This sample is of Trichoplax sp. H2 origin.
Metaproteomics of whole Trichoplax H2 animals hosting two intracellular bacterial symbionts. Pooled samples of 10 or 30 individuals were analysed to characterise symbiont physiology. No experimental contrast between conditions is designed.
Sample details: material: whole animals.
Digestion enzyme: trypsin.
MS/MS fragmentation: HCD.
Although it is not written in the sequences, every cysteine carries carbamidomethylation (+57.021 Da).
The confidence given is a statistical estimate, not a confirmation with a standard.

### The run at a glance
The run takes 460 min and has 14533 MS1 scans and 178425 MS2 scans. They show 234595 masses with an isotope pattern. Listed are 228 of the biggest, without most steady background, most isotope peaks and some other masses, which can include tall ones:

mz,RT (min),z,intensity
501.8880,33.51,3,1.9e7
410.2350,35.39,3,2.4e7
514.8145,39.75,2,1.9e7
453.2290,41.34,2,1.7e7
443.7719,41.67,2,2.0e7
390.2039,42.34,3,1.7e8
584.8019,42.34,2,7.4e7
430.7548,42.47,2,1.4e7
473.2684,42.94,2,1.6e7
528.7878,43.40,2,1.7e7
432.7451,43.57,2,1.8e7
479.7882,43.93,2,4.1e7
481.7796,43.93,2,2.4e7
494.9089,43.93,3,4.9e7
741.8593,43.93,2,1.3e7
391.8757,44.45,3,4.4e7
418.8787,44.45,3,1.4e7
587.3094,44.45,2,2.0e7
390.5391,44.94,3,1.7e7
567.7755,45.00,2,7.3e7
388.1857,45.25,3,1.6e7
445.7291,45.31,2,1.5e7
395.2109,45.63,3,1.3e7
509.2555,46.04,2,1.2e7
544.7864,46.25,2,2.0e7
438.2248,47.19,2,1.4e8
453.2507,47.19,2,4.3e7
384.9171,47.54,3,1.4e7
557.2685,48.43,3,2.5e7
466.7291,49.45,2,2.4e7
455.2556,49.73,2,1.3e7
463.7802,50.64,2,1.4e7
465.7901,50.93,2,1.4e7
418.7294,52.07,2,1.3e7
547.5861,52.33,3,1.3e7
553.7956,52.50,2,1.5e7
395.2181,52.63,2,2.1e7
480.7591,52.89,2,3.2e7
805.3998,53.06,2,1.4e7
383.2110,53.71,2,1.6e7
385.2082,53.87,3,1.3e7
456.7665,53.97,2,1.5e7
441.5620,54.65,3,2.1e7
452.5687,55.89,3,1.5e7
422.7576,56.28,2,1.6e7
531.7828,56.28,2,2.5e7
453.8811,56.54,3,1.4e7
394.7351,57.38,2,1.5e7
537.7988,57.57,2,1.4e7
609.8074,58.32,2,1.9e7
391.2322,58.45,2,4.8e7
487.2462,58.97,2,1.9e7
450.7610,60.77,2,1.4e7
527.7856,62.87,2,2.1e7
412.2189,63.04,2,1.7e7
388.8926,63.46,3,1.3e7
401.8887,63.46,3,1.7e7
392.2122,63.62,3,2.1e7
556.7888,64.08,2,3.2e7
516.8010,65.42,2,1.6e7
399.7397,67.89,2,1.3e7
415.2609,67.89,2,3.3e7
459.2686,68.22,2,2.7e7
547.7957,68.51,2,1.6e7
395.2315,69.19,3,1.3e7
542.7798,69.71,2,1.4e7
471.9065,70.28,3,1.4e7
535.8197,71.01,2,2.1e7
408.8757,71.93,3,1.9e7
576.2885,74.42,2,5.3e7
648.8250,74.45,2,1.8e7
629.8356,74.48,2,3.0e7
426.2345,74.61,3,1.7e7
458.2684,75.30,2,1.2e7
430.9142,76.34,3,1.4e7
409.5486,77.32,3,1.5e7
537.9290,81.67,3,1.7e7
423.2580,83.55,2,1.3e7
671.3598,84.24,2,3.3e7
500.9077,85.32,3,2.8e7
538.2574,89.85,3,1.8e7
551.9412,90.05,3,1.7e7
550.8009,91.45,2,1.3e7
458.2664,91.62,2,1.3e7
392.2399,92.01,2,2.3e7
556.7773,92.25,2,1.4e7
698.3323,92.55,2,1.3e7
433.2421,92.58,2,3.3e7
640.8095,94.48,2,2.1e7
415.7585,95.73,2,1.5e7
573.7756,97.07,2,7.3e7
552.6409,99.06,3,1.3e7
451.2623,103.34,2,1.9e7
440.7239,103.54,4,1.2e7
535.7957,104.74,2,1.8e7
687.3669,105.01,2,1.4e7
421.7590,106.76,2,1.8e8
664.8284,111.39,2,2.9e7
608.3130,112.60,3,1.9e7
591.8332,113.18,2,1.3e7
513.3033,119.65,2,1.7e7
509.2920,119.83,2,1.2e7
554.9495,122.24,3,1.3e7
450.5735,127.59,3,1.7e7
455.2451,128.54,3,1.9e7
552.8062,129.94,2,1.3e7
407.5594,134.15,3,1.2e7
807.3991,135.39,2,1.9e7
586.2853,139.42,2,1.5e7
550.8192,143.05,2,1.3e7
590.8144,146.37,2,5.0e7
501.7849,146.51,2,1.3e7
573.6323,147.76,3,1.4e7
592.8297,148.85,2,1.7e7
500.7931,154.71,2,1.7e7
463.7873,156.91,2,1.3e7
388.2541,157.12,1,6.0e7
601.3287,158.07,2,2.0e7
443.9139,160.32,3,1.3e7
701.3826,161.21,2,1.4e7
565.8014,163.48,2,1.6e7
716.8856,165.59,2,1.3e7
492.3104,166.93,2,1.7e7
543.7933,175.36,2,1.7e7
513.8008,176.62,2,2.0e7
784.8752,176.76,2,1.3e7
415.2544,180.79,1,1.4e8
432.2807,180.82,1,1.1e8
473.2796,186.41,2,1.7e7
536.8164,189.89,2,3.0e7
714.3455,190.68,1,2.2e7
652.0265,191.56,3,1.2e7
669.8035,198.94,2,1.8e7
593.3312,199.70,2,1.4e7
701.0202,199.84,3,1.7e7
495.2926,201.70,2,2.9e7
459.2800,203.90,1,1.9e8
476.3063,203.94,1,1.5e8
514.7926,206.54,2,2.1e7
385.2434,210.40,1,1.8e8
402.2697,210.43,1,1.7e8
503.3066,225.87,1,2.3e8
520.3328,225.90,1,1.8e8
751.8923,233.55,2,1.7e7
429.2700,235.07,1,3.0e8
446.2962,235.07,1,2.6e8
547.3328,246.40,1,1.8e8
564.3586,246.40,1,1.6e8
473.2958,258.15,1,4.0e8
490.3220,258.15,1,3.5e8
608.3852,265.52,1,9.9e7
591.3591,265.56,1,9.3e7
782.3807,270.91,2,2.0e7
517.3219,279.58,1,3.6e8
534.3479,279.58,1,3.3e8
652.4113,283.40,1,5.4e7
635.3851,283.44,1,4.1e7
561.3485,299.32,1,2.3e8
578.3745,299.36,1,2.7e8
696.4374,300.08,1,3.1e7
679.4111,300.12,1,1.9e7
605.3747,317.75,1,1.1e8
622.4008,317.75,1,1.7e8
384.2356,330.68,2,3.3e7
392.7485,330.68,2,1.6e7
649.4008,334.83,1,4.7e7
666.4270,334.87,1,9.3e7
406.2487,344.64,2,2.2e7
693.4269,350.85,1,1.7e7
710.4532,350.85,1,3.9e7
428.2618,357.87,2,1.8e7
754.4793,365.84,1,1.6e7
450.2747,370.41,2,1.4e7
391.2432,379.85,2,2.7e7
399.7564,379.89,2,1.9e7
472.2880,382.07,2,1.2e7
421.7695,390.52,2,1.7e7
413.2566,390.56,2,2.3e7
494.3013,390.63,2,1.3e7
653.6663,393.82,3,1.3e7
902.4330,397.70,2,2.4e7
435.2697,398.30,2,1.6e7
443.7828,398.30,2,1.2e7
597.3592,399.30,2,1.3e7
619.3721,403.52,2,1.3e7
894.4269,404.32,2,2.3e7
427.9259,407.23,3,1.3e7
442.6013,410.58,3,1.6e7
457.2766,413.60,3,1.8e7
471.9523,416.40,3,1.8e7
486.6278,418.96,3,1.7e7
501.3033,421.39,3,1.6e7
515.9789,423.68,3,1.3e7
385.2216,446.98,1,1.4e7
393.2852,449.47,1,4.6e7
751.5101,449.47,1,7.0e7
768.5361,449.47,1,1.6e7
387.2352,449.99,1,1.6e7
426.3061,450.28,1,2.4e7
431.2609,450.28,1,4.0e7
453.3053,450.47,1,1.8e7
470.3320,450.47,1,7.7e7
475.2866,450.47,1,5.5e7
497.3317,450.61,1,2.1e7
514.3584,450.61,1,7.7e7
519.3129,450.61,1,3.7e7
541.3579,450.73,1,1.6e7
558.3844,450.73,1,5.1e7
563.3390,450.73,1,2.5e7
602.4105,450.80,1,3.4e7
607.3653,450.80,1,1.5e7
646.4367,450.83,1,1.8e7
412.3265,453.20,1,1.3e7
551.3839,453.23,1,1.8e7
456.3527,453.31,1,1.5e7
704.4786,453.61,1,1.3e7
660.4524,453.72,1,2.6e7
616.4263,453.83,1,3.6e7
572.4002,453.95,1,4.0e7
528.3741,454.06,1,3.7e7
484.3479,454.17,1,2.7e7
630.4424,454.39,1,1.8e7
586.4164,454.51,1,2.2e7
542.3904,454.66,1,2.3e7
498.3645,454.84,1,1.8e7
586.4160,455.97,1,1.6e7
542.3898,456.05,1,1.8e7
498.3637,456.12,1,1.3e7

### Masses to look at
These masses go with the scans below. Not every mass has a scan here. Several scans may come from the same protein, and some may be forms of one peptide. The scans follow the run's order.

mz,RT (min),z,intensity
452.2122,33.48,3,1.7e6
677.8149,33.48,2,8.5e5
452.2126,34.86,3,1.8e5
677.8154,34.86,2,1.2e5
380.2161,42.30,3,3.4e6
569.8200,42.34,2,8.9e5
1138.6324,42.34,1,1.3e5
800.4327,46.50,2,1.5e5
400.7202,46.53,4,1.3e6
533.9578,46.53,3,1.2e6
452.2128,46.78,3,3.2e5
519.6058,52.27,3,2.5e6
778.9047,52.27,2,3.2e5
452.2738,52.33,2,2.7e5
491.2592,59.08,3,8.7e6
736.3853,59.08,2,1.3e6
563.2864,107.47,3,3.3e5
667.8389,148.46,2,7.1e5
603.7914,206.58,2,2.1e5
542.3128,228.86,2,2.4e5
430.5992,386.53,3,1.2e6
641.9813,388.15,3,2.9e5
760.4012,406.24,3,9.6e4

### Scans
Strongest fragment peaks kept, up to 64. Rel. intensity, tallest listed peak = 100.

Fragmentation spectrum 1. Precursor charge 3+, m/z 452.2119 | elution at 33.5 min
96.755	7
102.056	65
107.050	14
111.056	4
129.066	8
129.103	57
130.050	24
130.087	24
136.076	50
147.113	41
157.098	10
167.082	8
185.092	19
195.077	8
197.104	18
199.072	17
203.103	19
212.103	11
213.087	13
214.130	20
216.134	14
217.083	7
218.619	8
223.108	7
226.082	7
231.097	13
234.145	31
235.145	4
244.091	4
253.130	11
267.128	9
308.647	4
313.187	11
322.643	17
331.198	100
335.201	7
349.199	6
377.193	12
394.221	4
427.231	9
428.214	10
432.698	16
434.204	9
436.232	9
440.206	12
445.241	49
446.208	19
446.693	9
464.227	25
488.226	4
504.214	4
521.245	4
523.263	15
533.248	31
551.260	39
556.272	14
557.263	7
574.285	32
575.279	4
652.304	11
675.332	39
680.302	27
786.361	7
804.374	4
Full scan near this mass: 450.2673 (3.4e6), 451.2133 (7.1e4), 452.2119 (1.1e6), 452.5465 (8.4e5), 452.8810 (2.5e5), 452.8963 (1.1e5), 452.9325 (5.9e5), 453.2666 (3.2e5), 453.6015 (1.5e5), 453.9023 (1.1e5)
Ions assigned:
| m/z | ion |
|---|---|
| 147.113 | y1 |
| 234.145 | y2 |
| 331.198 | y3 |
| 445.241 | y4 |
| 574.285 | y5 |
| 675.332 | y6 |
| 804.374 | y7 |
| 446.208 | y8^2 |
| 214.130 | b2 |
| 377.193 | b3 |
| 464.227 | b4 |
| 551.260 | b5 |
| 680.302 | b6 |
| 129.103 | y1-18 |
| 130.087 | y1-17 |
| 216.134 | y2-18 |
| 313.187 | y3-18 |
| 157.098 | y3-18^2 |
| 427.231 | y4-18 |
| 428.214 | y4-17 |
| 556.272 | y5-18 |
| 557.263 | y5-17 |
| 786.361 | y7-18 |
| 197.104 | b2-17 |
| 533.248 | b5-18 |
| 267.128 | b5-18^2 |
| 446.693 | b8-18^2 |
| 349.199 | a3 |
| 436.232 | a4 |
| 523.263 | a5 |
| 652.304 | a6 |
| 167.082 | int(PS-18) |
| 185.092 | int(PS) |
| 199.072 | int(SE-18) |
| 203.103 | int(ET-28) |
| 212.103 | int(NP) |
| 213.087 | int(ET-18) |
| 217.083 | int(SE) |
| 226.082 | int(EN-18) |
| 231.097 | int(ET) |
| 244.091 | int(EN) |
| 102.056 | imm. E |
| 136.076 | imm. Y |
Ranking:
- GRYSSETENPSK (99%)
From: Large ribosomal subunit protein uL22 (TRIADDRAFT_37007, B3RI23, Trichoplax adhaerens)

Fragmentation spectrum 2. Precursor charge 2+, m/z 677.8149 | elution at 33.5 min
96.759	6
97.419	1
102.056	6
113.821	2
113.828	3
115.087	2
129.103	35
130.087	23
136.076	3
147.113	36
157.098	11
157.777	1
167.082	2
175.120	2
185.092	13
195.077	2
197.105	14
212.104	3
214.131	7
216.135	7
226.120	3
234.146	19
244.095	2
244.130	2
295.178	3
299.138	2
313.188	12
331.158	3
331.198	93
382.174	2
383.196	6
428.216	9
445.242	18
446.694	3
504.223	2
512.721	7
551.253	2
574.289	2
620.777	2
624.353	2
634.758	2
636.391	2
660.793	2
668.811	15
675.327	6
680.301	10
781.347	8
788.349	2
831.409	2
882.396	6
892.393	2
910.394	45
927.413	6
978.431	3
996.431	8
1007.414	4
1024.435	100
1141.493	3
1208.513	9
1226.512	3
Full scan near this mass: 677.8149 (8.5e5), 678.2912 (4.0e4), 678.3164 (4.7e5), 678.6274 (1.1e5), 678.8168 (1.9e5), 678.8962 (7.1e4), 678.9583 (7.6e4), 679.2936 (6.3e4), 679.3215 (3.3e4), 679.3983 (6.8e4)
Same neutral mass as scan 1, in a different charge state and at about the same time. Recurring here: that scan's b5, b6, y1, y2, y3, y4, y5 and y6.
Ions assigned:
| m/z | ion |
|---|---|
| 147.113 | y1 |
| 234.146 | y2 |
| 331.198 | y3 |
| 445.242 | y4 |
| 574.289 | y5 |
| 675.327 | y6 |
| 978.431 | y9 |
| 1141.493 | y10 |
| 214.131 | b2 |
| 551.253 | b5 |
| 680.301 | b6 |
| 781.347 | b7 |
| 910.394 | b8 |
| 1024.435 | b9 |
| 512.721 | b9^2 |
| 1208.513 | b11 |
| 129.103 | y1-18 |
| 130.087 | y1-17 |
| 216.135 | y2-18 |
| 313.188 | y3-18 |
| 428.216 | y4-17 |
| 197.105 | b2-17 |
| 382.174 | b7-18^2 |
| 892.393 | b8-18 |
| 446.694 | b8-18^2 |
| 1007.414 | b9-17 |
| 882.396 | a8 |
| 668.811 | prec-18^2 |
| 157.098 | int(PS-28) |
| 167.082 | int(PS-18) |
| 185.092 | int(PS) |
| 212.104 | int(NP) |
| 244.095 | int(EN) |
| 299.138 | int(NPS) |
| 102.056 | imm. E |
| 136.076 | imm. Y |
Ranking:
- GRYSSETENPSK (99%)
From: Large ribosomal subunit protein uL22 (TRIADDRAFT_37007, B3RI23, Trichoplax adhaerens)

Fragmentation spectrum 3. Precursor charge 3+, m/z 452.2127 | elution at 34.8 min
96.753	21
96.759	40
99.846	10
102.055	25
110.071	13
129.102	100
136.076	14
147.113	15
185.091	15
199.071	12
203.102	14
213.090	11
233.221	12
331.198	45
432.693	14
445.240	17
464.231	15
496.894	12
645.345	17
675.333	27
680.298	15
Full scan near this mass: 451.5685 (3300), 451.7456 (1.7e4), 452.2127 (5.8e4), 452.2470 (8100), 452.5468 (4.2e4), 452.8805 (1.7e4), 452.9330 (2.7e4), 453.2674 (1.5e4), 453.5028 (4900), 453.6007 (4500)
Same neutral mass as scan 2, at another charge. Recurring here: that scan's b6, y1, y3, y4 and y6.
Ions assigned:
| m/z | ion |
|---|---|
| 147.113 | y1 |
| 331.198 | y3 |
| 445.240 | y4 |
| 675.333 | y6 |
| 464.231 | b4 |
| 680.298 | b6 |
| 129.102 | y1-18 |
| 102.055 | imm. E |
| 136.076 | imm. Y |
Ranking:
- GRYSSETENPSK (90%)
From: Large ribosomal subunit protein uL22 (TRIADDRAFT_37007, B3RI23, Trichoplax adhaerens)

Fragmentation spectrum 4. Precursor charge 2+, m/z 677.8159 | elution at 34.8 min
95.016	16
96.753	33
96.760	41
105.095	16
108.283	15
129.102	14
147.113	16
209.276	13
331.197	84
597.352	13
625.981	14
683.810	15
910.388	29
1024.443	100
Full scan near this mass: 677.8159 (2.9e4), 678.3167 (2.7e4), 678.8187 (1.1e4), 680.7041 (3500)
The same precursor as scan 2. Recurring here: that scan's b8, b9, y1 and y3.
Ions assigned:
| m/z | ion |
|---|---|
| 147.113 | y1 |
| 331.197 | y3 |
| 910.388 | b8 |
| 1024.443 | b9 |
| 129.102 | y1-18 |
Ranking:
- GRYSSETENPSK (90%)
From: Large ribosomal subunit protein uL22 (TRIADDRAFT_37007, B3RI23, Trichoplax adhaerens)

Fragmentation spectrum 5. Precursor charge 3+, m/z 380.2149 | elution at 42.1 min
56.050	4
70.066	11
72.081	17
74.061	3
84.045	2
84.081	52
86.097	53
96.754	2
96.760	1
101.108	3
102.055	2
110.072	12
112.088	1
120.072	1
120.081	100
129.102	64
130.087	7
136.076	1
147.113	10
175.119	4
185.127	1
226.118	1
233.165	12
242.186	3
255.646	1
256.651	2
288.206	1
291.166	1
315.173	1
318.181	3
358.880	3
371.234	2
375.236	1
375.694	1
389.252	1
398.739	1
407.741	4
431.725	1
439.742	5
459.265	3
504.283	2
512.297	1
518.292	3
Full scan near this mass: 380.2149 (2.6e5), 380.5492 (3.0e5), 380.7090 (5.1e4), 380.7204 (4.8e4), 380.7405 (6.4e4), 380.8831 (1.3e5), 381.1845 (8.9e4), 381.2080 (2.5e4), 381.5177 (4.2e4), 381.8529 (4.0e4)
Ions assigned:
| m/z | ion |
|---|---|
| 147.113 | y1 |
| 74.061 | y1^2 |
| 318.181 | y5^2 |
| 439.742 | y7^2 |
| 389.252 | b3 |
| 504.283 | b4 |
| 375.694 | b6^2 |
| 129.102 | y1-18 |
| 130.087 | y1-17 |
| 407.741 | y7-64^2 |
| 233.165 | a2 |
| 358.880 | prec-64^3 |
| 242.186 | int(LK) |
| 72.081 | imm. V |
| 84.081 | imm. K-17 |
| 86.097 | imm. L/I |
| 101.108 | imm. K |
| 120.081 | imm. F |
Ranking:
- FLKDVM[Oxidation]NKK (95%)
From: Large ribosomal subunit protein uL22 (TRIADDRAFT_37007, B3RI23, Trichoplax adhaerens)

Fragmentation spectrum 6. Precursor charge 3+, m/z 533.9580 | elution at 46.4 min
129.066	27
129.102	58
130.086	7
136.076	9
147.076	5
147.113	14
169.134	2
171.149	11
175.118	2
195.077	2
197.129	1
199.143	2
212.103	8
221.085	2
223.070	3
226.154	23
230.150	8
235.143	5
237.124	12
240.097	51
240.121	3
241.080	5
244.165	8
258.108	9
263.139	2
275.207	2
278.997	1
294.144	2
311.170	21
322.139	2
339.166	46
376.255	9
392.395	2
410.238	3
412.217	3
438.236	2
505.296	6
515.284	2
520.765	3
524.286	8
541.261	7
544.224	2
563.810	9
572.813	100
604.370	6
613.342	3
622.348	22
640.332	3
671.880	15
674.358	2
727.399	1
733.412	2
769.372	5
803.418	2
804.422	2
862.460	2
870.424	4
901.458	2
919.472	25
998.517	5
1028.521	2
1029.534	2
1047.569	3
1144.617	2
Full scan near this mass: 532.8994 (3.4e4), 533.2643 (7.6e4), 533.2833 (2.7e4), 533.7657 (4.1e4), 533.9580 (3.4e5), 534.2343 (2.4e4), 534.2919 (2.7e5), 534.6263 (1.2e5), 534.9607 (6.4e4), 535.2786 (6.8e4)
Ions assigned:
| m/z | ion |
|---|---|
| 147.113 | y1 |
| 275.207 | y2 |
| 376.255 | y3 |
| 505.296 | y4 |
| 604.370 | y5 |
| 733.412 | y6 |
| 919.472 | y8 |
| 1047.569 | y9 |
| 524.286 | y9^2 |
| 1144.617 | y10 |
| 572.813 | y10^2 |
| 622.348 | y11^2 |
| 671.880 | y12^2 |
| 258.108 | b2 |
| 129.102 | y1-18 |
| 130.086 | y1-17 |
| 901.458 | y8-18 |
| 515.284 | y9-18^2 |
| 563.810 | y10-18^2 |
| 613.342 | y11-18^2 |
| 727.399 | y13-17^2 |
| 240.097 | b2-18 |
| 241.080 | b2-17 |
| 339.166 | b3-18 |
| 438.236 | b4-18 |
| 169.134 | int(VP-28) |
| 171.149 | int(VV-28) |
| 197.129 | int(VP) |
| 199.143 | int(VV) |
| 226.154 | int(PK) |
| 230.150 | int(TK) |
| 412.217 | int(PKGE) |
| 541.261 | int(PKGEE) |
| 640.332 | int(PKGEEV) |
Ranking:
- EQVVPKGEEVETKK (99%)
From: Large ribosomal subunit protein uL22 (TRIADDRAFT_37007, B3RI23, Trichoplax adhaerens)

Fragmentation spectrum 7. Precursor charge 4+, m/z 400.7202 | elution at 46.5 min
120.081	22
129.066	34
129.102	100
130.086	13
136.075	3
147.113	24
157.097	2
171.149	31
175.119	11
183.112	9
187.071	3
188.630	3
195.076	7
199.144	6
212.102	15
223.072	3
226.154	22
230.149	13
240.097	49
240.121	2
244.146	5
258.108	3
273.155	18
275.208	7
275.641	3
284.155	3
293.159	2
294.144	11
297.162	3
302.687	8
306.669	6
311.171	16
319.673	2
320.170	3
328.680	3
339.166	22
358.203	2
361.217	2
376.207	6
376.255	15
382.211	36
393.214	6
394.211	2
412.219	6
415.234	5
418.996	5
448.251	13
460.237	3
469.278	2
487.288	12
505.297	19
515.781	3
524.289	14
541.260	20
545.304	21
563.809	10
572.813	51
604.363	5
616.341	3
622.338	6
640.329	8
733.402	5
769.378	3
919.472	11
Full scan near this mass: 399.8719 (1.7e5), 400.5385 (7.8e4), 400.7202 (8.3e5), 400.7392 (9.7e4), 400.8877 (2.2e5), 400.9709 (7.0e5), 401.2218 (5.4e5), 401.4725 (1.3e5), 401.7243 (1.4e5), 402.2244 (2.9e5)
Same neutral mass as scan 6, in a different charge state and at about the same time. The peaks in common include scan 6's y3, y4, y5, y6, y8, y9^2, y10^2 and y11^2.
Ions assigned:
| m/z | ion |
|---|---|
| 147.113 | y1 |
| 275.208 | y2 |
| 376.255 | y3 |
| 188.630 | y3^2 |
| 505.297 | y4 |
| 604.363 | y5 |
| 302.687 | y5^2 |
| 733.402 | y6 |
| 919.472 | y8 |
| 460.237 | y8^2 |
| 524.289 | y9^2 |
| 572.813 | y10^2 |
| 382.211 | y10^3 |
| 622.338 | y11^2 |
| 415.234 | y11^3 |
| 448.251 | y12^3 |
| 258.108 | b2 |
| 129.102 | y1-18 |
| 130.086 | y1-17 |
| 487.288 | y4-18 |
| 244.146 | y4-18^2 |
| 358.203 | y6-18^2 |
| 515.781 | y9-17^2 |
| 563.809 | y10-18^2 |
| 240.097 | b2-18 |
| 339.166 | b3-18 |
| 171.149 | int(VV-28) |
| 187.071 | int(GE) |
| 199.144 | int(VV) |
| 226.154 | int(PK) |
| 230.149 | int(TK) |
| 412.219 | int(PKGE) |
| 541.260 | int(PKGEE) |
| 640.329 | int(PKGEEV) |
Ranking:
- EQVVPKGEEVETKK (99%)
From: Large ribosomal subunit protein uL22 (TRIADDRAFT_37007, B3RI23, Trichoplax adhaerens)

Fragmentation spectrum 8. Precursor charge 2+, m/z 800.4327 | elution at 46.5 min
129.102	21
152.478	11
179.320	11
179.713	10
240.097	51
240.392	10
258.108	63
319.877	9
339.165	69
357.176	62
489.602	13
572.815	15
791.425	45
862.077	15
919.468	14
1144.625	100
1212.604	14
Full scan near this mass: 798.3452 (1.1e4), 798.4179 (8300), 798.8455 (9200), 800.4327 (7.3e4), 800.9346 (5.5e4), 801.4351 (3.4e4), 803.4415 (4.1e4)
Same neutral mass as scan 7, in a different charge state and at about the same time. Shared peaks include that scan's b2, y8 and y10^2.
Ions assigned:
| m/z | ion |
|---|---|
| 919.468 | y8 |
| 1144.625 | y10 |
| 572.815 | y10^2 |
| 258.108 | b2 |
| 357.176 | b3 |
| 129.102 | y1-18 |
| 240.097 | b2-18 |
| 339.165 | b3-18 |
| 791.425 | prec-18^2 |
Ranking:
- EQVVPKGEEVETKK (90%)
From: Large ribosomal subunit protein uL22 (TRIADDRAFT_37007, B3RI23, Trichoplax adhaerens)

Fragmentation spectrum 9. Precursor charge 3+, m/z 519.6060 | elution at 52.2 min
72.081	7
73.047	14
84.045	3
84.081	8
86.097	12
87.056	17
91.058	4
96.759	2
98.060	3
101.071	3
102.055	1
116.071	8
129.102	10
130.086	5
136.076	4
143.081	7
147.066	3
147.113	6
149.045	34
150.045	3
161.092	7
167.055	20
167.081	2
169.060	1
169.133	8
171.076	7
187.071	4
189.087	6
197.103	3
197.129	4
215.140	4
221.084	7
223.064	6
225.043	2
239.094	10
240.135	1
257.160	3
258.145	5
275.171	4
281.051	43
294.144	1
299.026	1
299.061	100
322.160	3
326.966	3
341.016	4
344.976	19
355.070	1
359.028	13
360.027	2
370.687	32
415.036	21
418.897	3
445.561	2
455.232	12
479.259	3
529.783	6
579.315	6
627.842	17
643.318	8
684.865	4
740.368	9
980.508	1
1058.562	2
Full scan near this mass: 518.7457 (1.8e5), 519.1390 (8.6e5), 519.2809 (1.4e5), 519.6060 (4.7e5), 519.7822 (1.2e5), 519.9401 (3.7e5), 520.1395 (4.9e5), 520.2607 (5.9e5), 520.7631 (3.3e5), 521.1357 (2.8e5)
Ions assigned:
| m/z | ion |
|---|---|
| 147.113 | y1 |
| 275.171 | y2 |
| 479.259 | y8^2 |
| 1058.562 | y9 |
| 529.783 | y9^2 |
| 579.315 | y10^2 |
| 627.842 | y11^2 |
| 418.897 | y11^3 |
| 684.865 | y12^2 |
| 189.087 | b2 |
| 129.102 | y1-18 |
| 130.086 | y1-17 |
| 257.160 | y2-18 |
| 258.145 | y2-17 |
| 171.076 | b2-18 |
| 161.092 | a2 |
| 72.081 | imm. V |
| 84.045 | imm. E-18 |
| 84.081 | imm. K-17 |
| 87.056 | imm. N |
| 101.071 | imm. Q |
| 102.055 | imm. E |
Ranking:
- STNPVTSRPNVEQK (90%)
From: Uncharacterized protein (TRIADDRAFT_59660, B3S633, Trichoplax adhaerens)

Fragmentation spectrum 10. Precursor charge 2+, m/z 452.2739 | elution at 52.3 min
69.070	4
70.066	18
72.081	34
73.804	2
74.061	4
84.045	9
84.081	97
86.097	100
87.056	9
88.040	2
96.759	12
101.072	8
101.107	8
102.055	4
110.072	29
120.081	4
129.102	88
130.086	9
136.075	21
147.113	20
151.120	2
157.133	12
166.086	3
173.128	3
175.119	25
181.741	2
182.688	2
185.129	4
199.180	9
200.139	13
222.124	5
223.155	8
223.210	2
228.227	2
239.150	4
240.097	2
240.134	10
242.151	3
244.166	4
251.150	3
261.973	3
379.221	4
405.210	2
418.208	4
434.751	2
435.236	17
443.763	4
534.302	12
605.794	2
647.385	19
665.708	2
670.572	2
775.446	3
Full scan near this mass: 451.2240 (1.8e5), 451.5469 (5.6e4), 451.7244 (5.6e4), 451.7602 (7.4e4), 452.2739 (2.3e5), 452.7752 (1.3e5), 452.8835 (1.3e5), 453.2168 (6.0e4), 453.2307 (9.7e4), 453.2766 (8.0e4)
Ions assigned:
| m/z | ion |
|---|---|
| 175.119 | y1 |
| 435.236 | y3 |
| 534.302 | y4 |
| 647.385 | y5 |
| 775.446 | y6 |
| 418.208 | y3-17 |
| 239.150 | b2-18 |
| 240.134 | b2-17 |
| 101.107 | a1 |
| 443.763 | prec-17^2 |
| 242.151 | int(QI) |
| 70.066 | imm. P |
| 72.081 | imm. V |
| 84.045 | imm. Q-17 |
| 84.081 | imm. K-17 |
| 86.097 | imm. L/I |
| 101.072 | imm. Q |
| 136.075 | imm. Y |
Ranking:
- KQIVPYR (98%)
From: Large ribosomal subunit protein uL22 (TRIADDRAFT_37007, B3RI23, Trichoplax adhaerens)

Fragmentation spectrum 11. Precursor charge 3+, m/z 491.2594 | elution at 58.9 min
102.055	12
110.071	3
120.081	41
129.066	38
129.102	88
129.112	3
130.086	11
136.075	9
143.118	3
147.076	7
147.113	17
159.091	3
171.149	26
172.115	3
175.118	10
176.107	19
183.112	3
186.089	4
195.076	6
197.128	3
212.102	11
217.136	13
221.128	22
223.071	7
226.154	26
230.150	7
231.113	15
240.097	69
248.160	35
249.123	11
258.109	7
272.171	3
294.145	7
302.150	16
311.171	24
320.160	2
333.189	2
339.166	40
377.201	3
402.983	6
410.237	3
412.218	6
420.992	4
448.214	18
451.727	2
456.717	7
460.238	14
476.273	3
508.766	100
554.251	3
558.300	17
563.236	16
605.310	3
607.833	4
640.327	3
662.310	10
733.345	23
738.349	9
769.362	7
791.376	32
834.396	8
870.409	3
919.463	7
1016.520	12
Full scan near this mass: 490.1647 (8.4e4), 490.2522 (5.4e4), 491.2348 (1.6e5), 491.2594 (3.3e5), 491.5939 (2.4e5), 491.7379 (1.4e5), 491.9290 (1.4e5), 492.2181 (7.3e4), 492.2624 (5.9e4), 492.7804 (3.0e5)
Compared with scan 8, the neutral mass is about 128.09 Da lighter. The peaks in common include scan 8's b2. Shifted by that mass, divided by the ion's charge: that scan's y8 to 791.376 (y7 here), y10 to 1016.520 (y9 here), y10^2 to 508.766 (y9^2 here).
Ions assigned:
| m/z | ion |
|---|---|
| 147.113 | y1 |
| 248.160 | y2 |
| 377.201 | y3 |
| 476.273 | y4 |
| 605.310 | y5 |
| 791.376 | y7 |
| 919.463 | y8 |
| 460.238 | y8^2 |
| 1016.520 | y9 |
| 508.766 | y9^2 |
| 558.300 | y10^2 |
| 607.833 | y11^2 |
| 258.109 | b2 |
| 129.102 | y1-18 |
| 130.086 | y1-17 |
| 230.150 | y2-18 |
| 451.727 | y8-17^2 |
| 240.097 | b2-18 |
| 339.166 | b3-18 |
| 102.055 | a1 |
| 197.128 | int(VP) |
| 226.154 | int(PK) |
| 412.218 | int(PKGE) |
| 640.327 | int(PKGEEV) |
Ranking:
- EQVVPKGEEVETK (99%)
From: Large ribosomal subunit protein uL22 (TRIADDRAFT_37007, B3RI23, Trichoplax adhaerens)
Probably mixed in: FTAVDGSER/2 at m/z 491.24, with y1 175.118, b2 249.123, b3 320.160, y4 448.214, y6 662.310, y7 733.345, y8 834.396

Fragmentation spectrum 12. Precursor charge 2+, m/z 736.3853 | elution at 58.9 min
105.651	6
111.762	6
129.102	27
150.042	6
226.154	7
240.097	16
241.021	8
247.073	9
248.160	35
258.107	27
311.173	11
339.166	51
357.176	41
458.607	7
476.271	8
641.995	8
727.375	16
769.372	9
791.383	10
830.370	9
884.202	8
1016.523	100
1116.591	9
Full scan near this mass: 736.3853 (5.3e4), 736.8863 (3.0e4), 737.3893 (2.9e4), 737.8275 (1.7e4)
The same neutral mass as scan 11, at another charge and at about the same time. Shared peaks include scan 11's b2, y2, y4, y7 and y9.
Ions assigned:
| m/z | ion |
|---|---|
| 248.160 | y2 |
| 476.271 | y4 |
| 791.383 | y7 |
| 1016.523 | y9 |
| 258.107 | b2 |
| 357.176 | b3 |
| 129.102 | y1-18 |
| 240.097 | b2-18 |
| 339.166 | b3-18 |
| 727.375 | prec-18^2 |
| 226.154 | int(PK) |
Ranking:
- EQVVPKGEEVETK (99%)
From: Large ribosomal subunit protein uL22 (TRIADDRAFT_37007, B3RI23, Trichoplax adhaerens)

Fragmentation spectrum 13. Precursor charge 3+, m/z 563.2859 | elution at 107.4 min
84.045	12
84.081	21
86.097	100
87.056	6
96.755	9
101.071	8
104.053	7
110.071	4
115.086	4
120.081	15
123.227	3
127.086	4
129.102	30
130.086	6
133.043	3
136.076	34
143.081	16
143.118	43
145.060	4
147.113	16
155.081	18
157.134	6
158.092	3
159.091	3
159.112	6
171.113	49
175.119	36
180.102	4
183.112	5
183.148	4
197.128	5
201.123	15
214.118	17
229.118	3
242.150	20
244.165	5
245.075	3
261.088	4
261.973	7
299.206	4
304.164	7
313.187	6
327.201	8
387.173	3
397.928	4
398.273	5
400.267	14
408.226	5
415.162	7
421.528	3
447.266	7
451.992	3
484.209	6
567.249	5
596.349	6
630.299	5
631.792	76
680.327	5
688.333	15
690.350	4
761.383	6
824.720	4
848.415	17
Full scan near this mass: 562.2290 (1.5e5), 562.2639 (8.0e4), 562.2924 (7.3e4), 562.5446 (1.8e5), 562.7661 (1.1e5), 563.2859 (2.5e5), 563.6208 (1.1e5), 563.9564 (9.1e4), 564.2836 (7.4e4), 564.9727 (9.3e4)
Ions assigned:
| m/z | ion |
|---|---|
| 175.119 | y1 |
| 447.266 | y4 |
| 690.350 | y6 |
| 761.383 | y7 |
| 848.415 | y8 |
| 631.792 | y12^2 |
| 688.333 | y13^2 |
| 171.113 | b2 |
| 242.150 | b3 |
| 313.187 | b4 |
| 158.092 | y1-17 |
| 143.118 | a2 |
| 115.086 | int(AA-28) |
| 127.086 | int(PG-28) |
| 143.081 | int(AA) |
| 145.060 | int(SG) |
| 155.081 | int(PG) |
| 214.118 | int(AAA) |
| 261.088 | int(ME) |
| 327.201 | int(AAAL) |
| 415.162 | int(PGME) |
| 84.045 | imm. E-18 |
| 84.081 | imm. K-17 |
| 86.097 | imm. L/I |
| 101.071 | imm. Q |
| 104.053 | imm. M |
Ranking:
- VAAALPGMESAQDSGKR (99%)
From: Rab6 (TRIADDRAFT_24643, B3RUC8, Trichoplax adhaerens)

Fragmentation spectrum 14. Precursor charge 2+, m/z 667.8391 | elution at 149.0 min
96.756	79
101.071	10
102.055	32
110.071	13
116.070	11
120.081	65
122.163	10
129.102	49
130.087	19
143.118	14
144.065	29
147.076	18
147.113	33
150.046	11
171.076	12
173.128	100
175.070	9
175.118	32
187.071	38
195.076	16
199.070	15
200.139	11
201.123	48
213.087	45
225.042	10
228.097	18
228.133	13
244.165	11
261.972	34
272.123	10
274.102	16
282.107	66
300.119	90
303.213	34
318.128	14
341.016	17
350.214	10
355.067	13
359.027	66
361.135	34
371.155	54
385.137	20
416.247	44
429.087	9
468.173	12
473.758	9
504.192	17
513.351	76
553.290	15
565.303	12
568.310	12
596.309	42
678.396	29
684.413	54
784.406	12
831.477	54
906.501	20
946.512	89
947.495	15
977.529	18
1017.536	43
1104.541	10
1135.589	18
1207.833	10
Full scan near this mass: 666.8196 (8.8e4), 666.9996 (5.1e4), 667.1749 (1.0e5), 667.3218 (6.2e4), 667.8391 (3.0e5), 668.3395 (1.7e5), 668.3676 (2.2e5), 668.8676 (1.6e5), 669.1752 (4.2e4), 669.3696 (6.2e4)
Ions assigned:
| m/z | ion |
|---|---|
| 147.113 | y1 |
| 303.213 | y2 |
| 513.351 | y4 |
| 684.413 | y6 |
| 831.477 | y7 |
| 416.247 | y7^2 |
| 946.512 | y8 |
| 473.758 | y8^2 |
| 1017.536 | y9 |
| 596.309 | y11^2 |
| 144.065 | b1 |
| 318.128 | b3 |
| 504.192 | b5 |
| 129.102 | y1-18 |
| 130.087 | y1-17 |
| 213.087 | b2-18 |
| 300.119 | b3-18 |
| 371.155 | b4-18 |
| 116.070 | a1 |
| 147.076 | int(SS-28) |
| 175.070 | int(SS) |
| 187.071 | int(AD) |
| 274.102 | int(SAD) |
| 361.135 | int(SSAD) |
| 120.081 | imm. F |
Ranking:
- [Acetyl]-TSSADFGNPLRK (99%)
From: Rab6 (TRIADDRAFT_24643, B3RUC8, Trichoplax adhaerens)

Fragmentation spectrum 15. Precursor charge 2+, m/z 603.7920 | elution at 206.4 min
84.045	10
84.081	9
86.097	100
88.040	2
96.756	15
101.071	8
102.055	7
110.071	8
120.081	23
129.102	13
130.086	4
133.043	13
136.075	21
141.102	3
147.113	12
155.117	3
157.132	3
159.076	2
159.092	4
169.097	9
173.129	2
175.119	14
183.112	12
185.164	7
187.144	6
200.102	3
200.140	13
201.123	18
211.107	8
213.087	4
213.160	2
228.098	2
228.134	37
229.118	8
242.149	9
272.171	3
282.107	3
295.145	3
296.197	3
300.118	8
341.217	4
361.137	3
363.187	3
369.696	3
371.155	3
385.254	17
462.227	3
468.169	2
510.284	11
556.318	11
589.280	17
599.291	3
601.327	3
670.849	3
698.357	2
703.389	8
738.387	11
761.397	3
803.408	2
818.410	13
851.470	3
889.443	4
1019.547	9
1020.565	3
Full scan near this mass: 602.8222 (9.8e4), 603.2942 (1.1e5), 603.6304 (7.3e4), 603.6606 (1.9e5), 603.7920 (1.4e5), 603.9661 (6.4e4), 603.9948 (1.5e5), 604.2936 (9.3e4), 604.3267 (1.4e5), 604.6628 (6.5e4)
Against scan 14, this peptide measures about 128.09 Da lighter. Shifted by that mass: scan 14's y2 to 175.119 (y1 here), y4 to 385.254 (y3 here), y6 to 556.318 (y5 here), y7 to 703.389 (y6 here), y8 to 818.410 (y7 here).
Ions assigned:
| m/z | ion |
|---|---|
| 175.119 | y1 |
| 385.254 | y3 |
| 556.318 | y5 |
| 703.389 | y6 |
| 818.410 | y7 |
| 889.443 | y8 |
| 213.087 | b2-18 |
| 300.118 | b3-18 |
| 371.155 | b4-18 |
| 86.097 | imm. L/I |
| 88.040 | imm. D |
| 120.081 | imm. F |
Ranking:
- [Acetyl]-TSSADFGNPLR (99%)
From: Rab6 (TRIADDRAFT_24643, B3RUC8, Trichoplax adhaerens)
Probably mixed in: FSHINVCFTIPESEK/3 at m/z 603.29, with y1 147.113, y3 363.187, y5 589.280, b5 599.291, b6 698.357, y7 803.408

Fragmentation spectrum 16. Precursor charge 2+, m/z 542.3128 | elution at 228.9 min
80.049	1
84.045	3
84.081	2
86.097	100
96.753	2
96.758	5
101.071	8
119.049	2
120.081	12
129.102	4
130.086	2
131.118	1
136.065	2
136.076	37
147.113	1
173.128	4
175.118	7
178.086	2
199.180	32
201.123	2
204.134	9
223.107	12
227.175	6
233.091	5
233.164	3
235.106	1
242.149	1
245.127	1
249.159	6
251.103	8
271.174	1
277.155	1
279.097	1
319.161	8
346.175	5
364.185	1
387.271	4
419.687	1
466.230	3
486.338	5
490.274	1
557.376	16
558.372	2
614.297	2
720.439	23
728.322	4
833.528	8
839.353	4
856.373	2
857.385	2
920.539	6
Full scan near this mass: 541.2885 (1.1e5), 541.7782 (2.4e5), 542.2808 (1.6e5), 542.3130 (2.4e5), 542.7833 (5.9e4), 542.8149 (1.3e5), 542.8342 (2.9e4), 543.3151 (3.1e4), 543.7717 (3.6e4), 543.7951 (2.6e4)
Ions assigned: no assignments
Ranking: not identified

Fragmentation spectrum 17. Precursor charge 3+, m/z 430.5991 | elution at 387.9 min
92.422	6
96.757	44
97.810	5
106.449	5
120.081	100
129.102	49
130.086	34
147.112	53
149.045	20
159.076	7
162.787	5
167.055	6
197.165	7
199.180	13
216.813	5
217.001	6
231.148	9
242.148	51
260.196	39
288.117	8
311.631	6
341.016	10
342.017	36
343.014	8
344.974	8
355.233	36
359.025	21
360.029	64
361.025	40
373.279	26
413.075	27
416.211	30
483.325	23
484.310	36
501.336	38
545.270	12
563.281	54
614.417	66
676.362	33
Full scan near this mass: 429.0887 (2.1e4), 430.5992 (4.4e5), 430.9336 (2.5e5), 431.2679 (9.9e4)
Ions assigned:
| m/z | ion |
|---|---|
| 147.112 | y1 |
| 260.196 | y2 |
| 373.279 | y3 |
| 501.336 | y4 |
| 614.417 | y5 |
| 416.211 | b4 |
| 563.281 | b5 |
| 676.362 | b6 |
| 129.102 | y1-18 |
| 130.086 | y1-17 |
| 483.325 | y4-18 |
| 484.310 | y4-17 |
| 545.270 | b5-18 |
| 159.076 | int(SA) |
| 242.148 | int(LQ) |
| 288.117 | int(SAE) |
| 355.233 | int(LLQ) |
| 120.081 | imm. F |
Ranking:
- KSAEFLLQLLK (99%)
From: Large ribosomal subunit protein uL22 (TRIADDRAFT_37007, B3RI23, Trichoplax adhaerens)

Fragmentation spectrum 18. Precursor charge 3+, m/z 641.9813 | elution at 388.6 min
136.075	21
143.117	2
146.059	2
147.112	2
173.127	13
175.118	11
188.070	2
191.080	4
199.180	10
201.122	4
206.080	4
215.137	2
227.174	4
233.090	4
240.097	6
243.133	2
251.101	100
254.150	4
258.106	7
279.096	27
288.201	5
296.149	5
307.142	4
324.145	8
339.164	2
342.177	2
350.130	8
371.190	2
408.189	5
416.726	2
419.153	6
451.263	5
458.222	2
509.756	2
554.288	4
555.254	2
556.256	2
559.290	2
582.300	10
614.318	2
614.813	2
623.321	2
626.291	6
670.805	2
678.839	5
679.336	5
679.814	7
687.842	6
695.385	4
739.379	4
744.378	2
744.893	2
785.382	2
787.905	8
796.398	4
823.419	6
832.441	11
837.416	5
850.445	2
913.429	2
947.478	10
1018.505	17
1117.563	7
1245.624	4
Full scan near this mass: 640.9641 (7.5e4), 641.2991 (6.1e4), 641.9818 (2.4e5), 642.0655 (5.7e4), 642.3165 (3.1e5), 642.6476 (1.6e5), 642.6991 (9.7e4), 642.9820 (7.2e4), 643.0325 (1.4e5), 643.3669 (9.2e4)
Ions assigned: no assignments
Ranking: not identified

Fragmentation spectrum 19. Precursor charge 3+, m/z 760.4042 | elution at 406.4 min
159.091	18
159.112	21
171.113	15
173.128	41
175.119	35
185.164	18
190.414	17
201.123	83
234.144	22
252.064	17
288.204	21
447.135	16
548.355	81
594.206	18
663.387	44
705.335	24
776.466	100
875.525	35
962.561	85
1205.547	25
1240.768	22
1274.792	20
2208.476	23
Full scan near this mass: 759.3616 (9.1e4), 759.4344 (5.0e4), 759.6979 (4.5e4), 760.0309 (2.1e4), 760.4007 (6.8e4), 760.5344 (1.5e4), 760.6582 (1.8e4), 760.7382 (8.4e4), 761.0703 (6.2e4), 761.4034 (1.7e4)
Ions assigned:
| m/z | ion |
|---|---|
| 175.119 | y1 |
| 288.204 | y2 |
| 548.355 | y4 |
| 663.387 | y5 |
| 776.466 | y6 |
| 875.525 | y7 |
| 962.561 | y8 |
| 201.123 | b2 |
| 173.128 | a2 |
| 447.135 | int(SDDE) |
Ranking:
- ISDDEFKPNSALSVIDFLIR (90%)
From: Nudix hydrolase domain-containing protein (TRIADDRAFT_26202, B3S061, Trichoplax adhaerens)

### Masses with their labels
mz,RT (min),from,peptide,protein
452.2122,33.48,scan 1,GRYSSETENPSK,Large ribosomal subunit protein uL22 (B3RI23)
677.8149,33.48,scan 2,GRYSSETENPSK,Large ribosomal subunit protein uL22 (B3RI23)
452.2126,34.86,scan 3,GRYSSETENPSK,Large ribosomal subunit protein uL22 (B3RI23)
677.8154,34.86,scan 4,GRYSSETENPSK,Large ribosomal subunit protein uL22 (B3RI23)
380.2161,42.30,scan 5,FLKDVM[Oxidation]NKK,Large ribosomal subunit protein uL22 (B3RI23)
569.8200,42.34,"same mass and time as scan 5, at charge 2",FLKDVM[Oxidation]NKK,Large ribosomal subunit protein uL22 (B3RI23)
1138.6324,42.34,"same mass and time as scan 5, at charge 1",FLKDVM[Oxidation]NKK,Large ribosomal subunit protein uL22 (B3RI23)
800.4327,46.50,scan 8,EQVVPKGEEVETKK,Large ribosomal subunit protein uL22 (B3RI23)
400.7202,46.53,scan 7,EQVVPKGEEVETKK,Large ribosomal subunit protein uL22 (B3RI23)
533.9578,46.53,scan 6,EQVVPKGEEVETKK,Large ribosomal subunit protein uL22 (B3RI23)
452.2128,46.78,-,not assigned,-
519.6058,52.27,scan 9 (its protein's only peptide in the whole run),STNPVTSRPNVEQK,Uncharacterized protein (B3S633) (rests on one peptide)
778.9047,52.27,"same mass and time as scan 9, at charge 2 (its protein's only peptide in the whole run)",STNPVTSRPNVEQK,Uncharacterized protein (B3S633) (rests on one peptide)
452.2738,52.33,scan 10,KQIVPYR,Large ribosomal subunit protein uL22 (B3RI23)
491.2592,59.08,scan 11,EQVVPKGEEVETK,Large ribosomal subunit protein uL22 (B3RI23)
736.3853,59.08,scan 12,EQVVPKGEEVETK,Large ribosomal subunit protein uL22 (B3RI23)
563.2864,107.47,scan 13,VAAALPGMESAQDSGKR,Rab6 (B3RUC8)
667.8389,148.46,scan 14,[Acetyl]-TSSADFGNPLRK,Rab6 (B3RUC8)
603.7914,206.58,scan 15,[Acetyl]-TSSADFGNPLR,Rab6 (B3RUC8)
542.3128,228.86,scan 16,not assigned,-
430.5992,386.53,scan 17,KSAEFLLQLLK,Large ribosomal subunit protein uL22 (B3RI23)
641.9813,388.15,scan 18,not assigned,-
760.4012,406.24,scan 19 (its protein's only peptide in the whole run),ISDDEFKPNSALSVIDFLIR,Nudix hydrolase domain-containing protein (B3S061) (rests on one peptide)

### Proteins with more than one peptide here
- Scans 1, 2, 3, 4, 5, 6, 7, 8, 10, 11, 12 and 17: 6 peptides of Large ribosomal subunit protein uL22 (TRIADDRAFT_37007, B3RI23, Trichoplax adhaerens). These scans cover residues 2-13, 47-61, 87-97 and 155-168 of its 184 residues.
- Scans 13, 14 and 15: 3 peptides of Rab6 (TRIADDRAFT_24643, B3RUC8, Trichoplax adhaerens). These scans cover residues 2-13 and 170-186 of its 208 residues.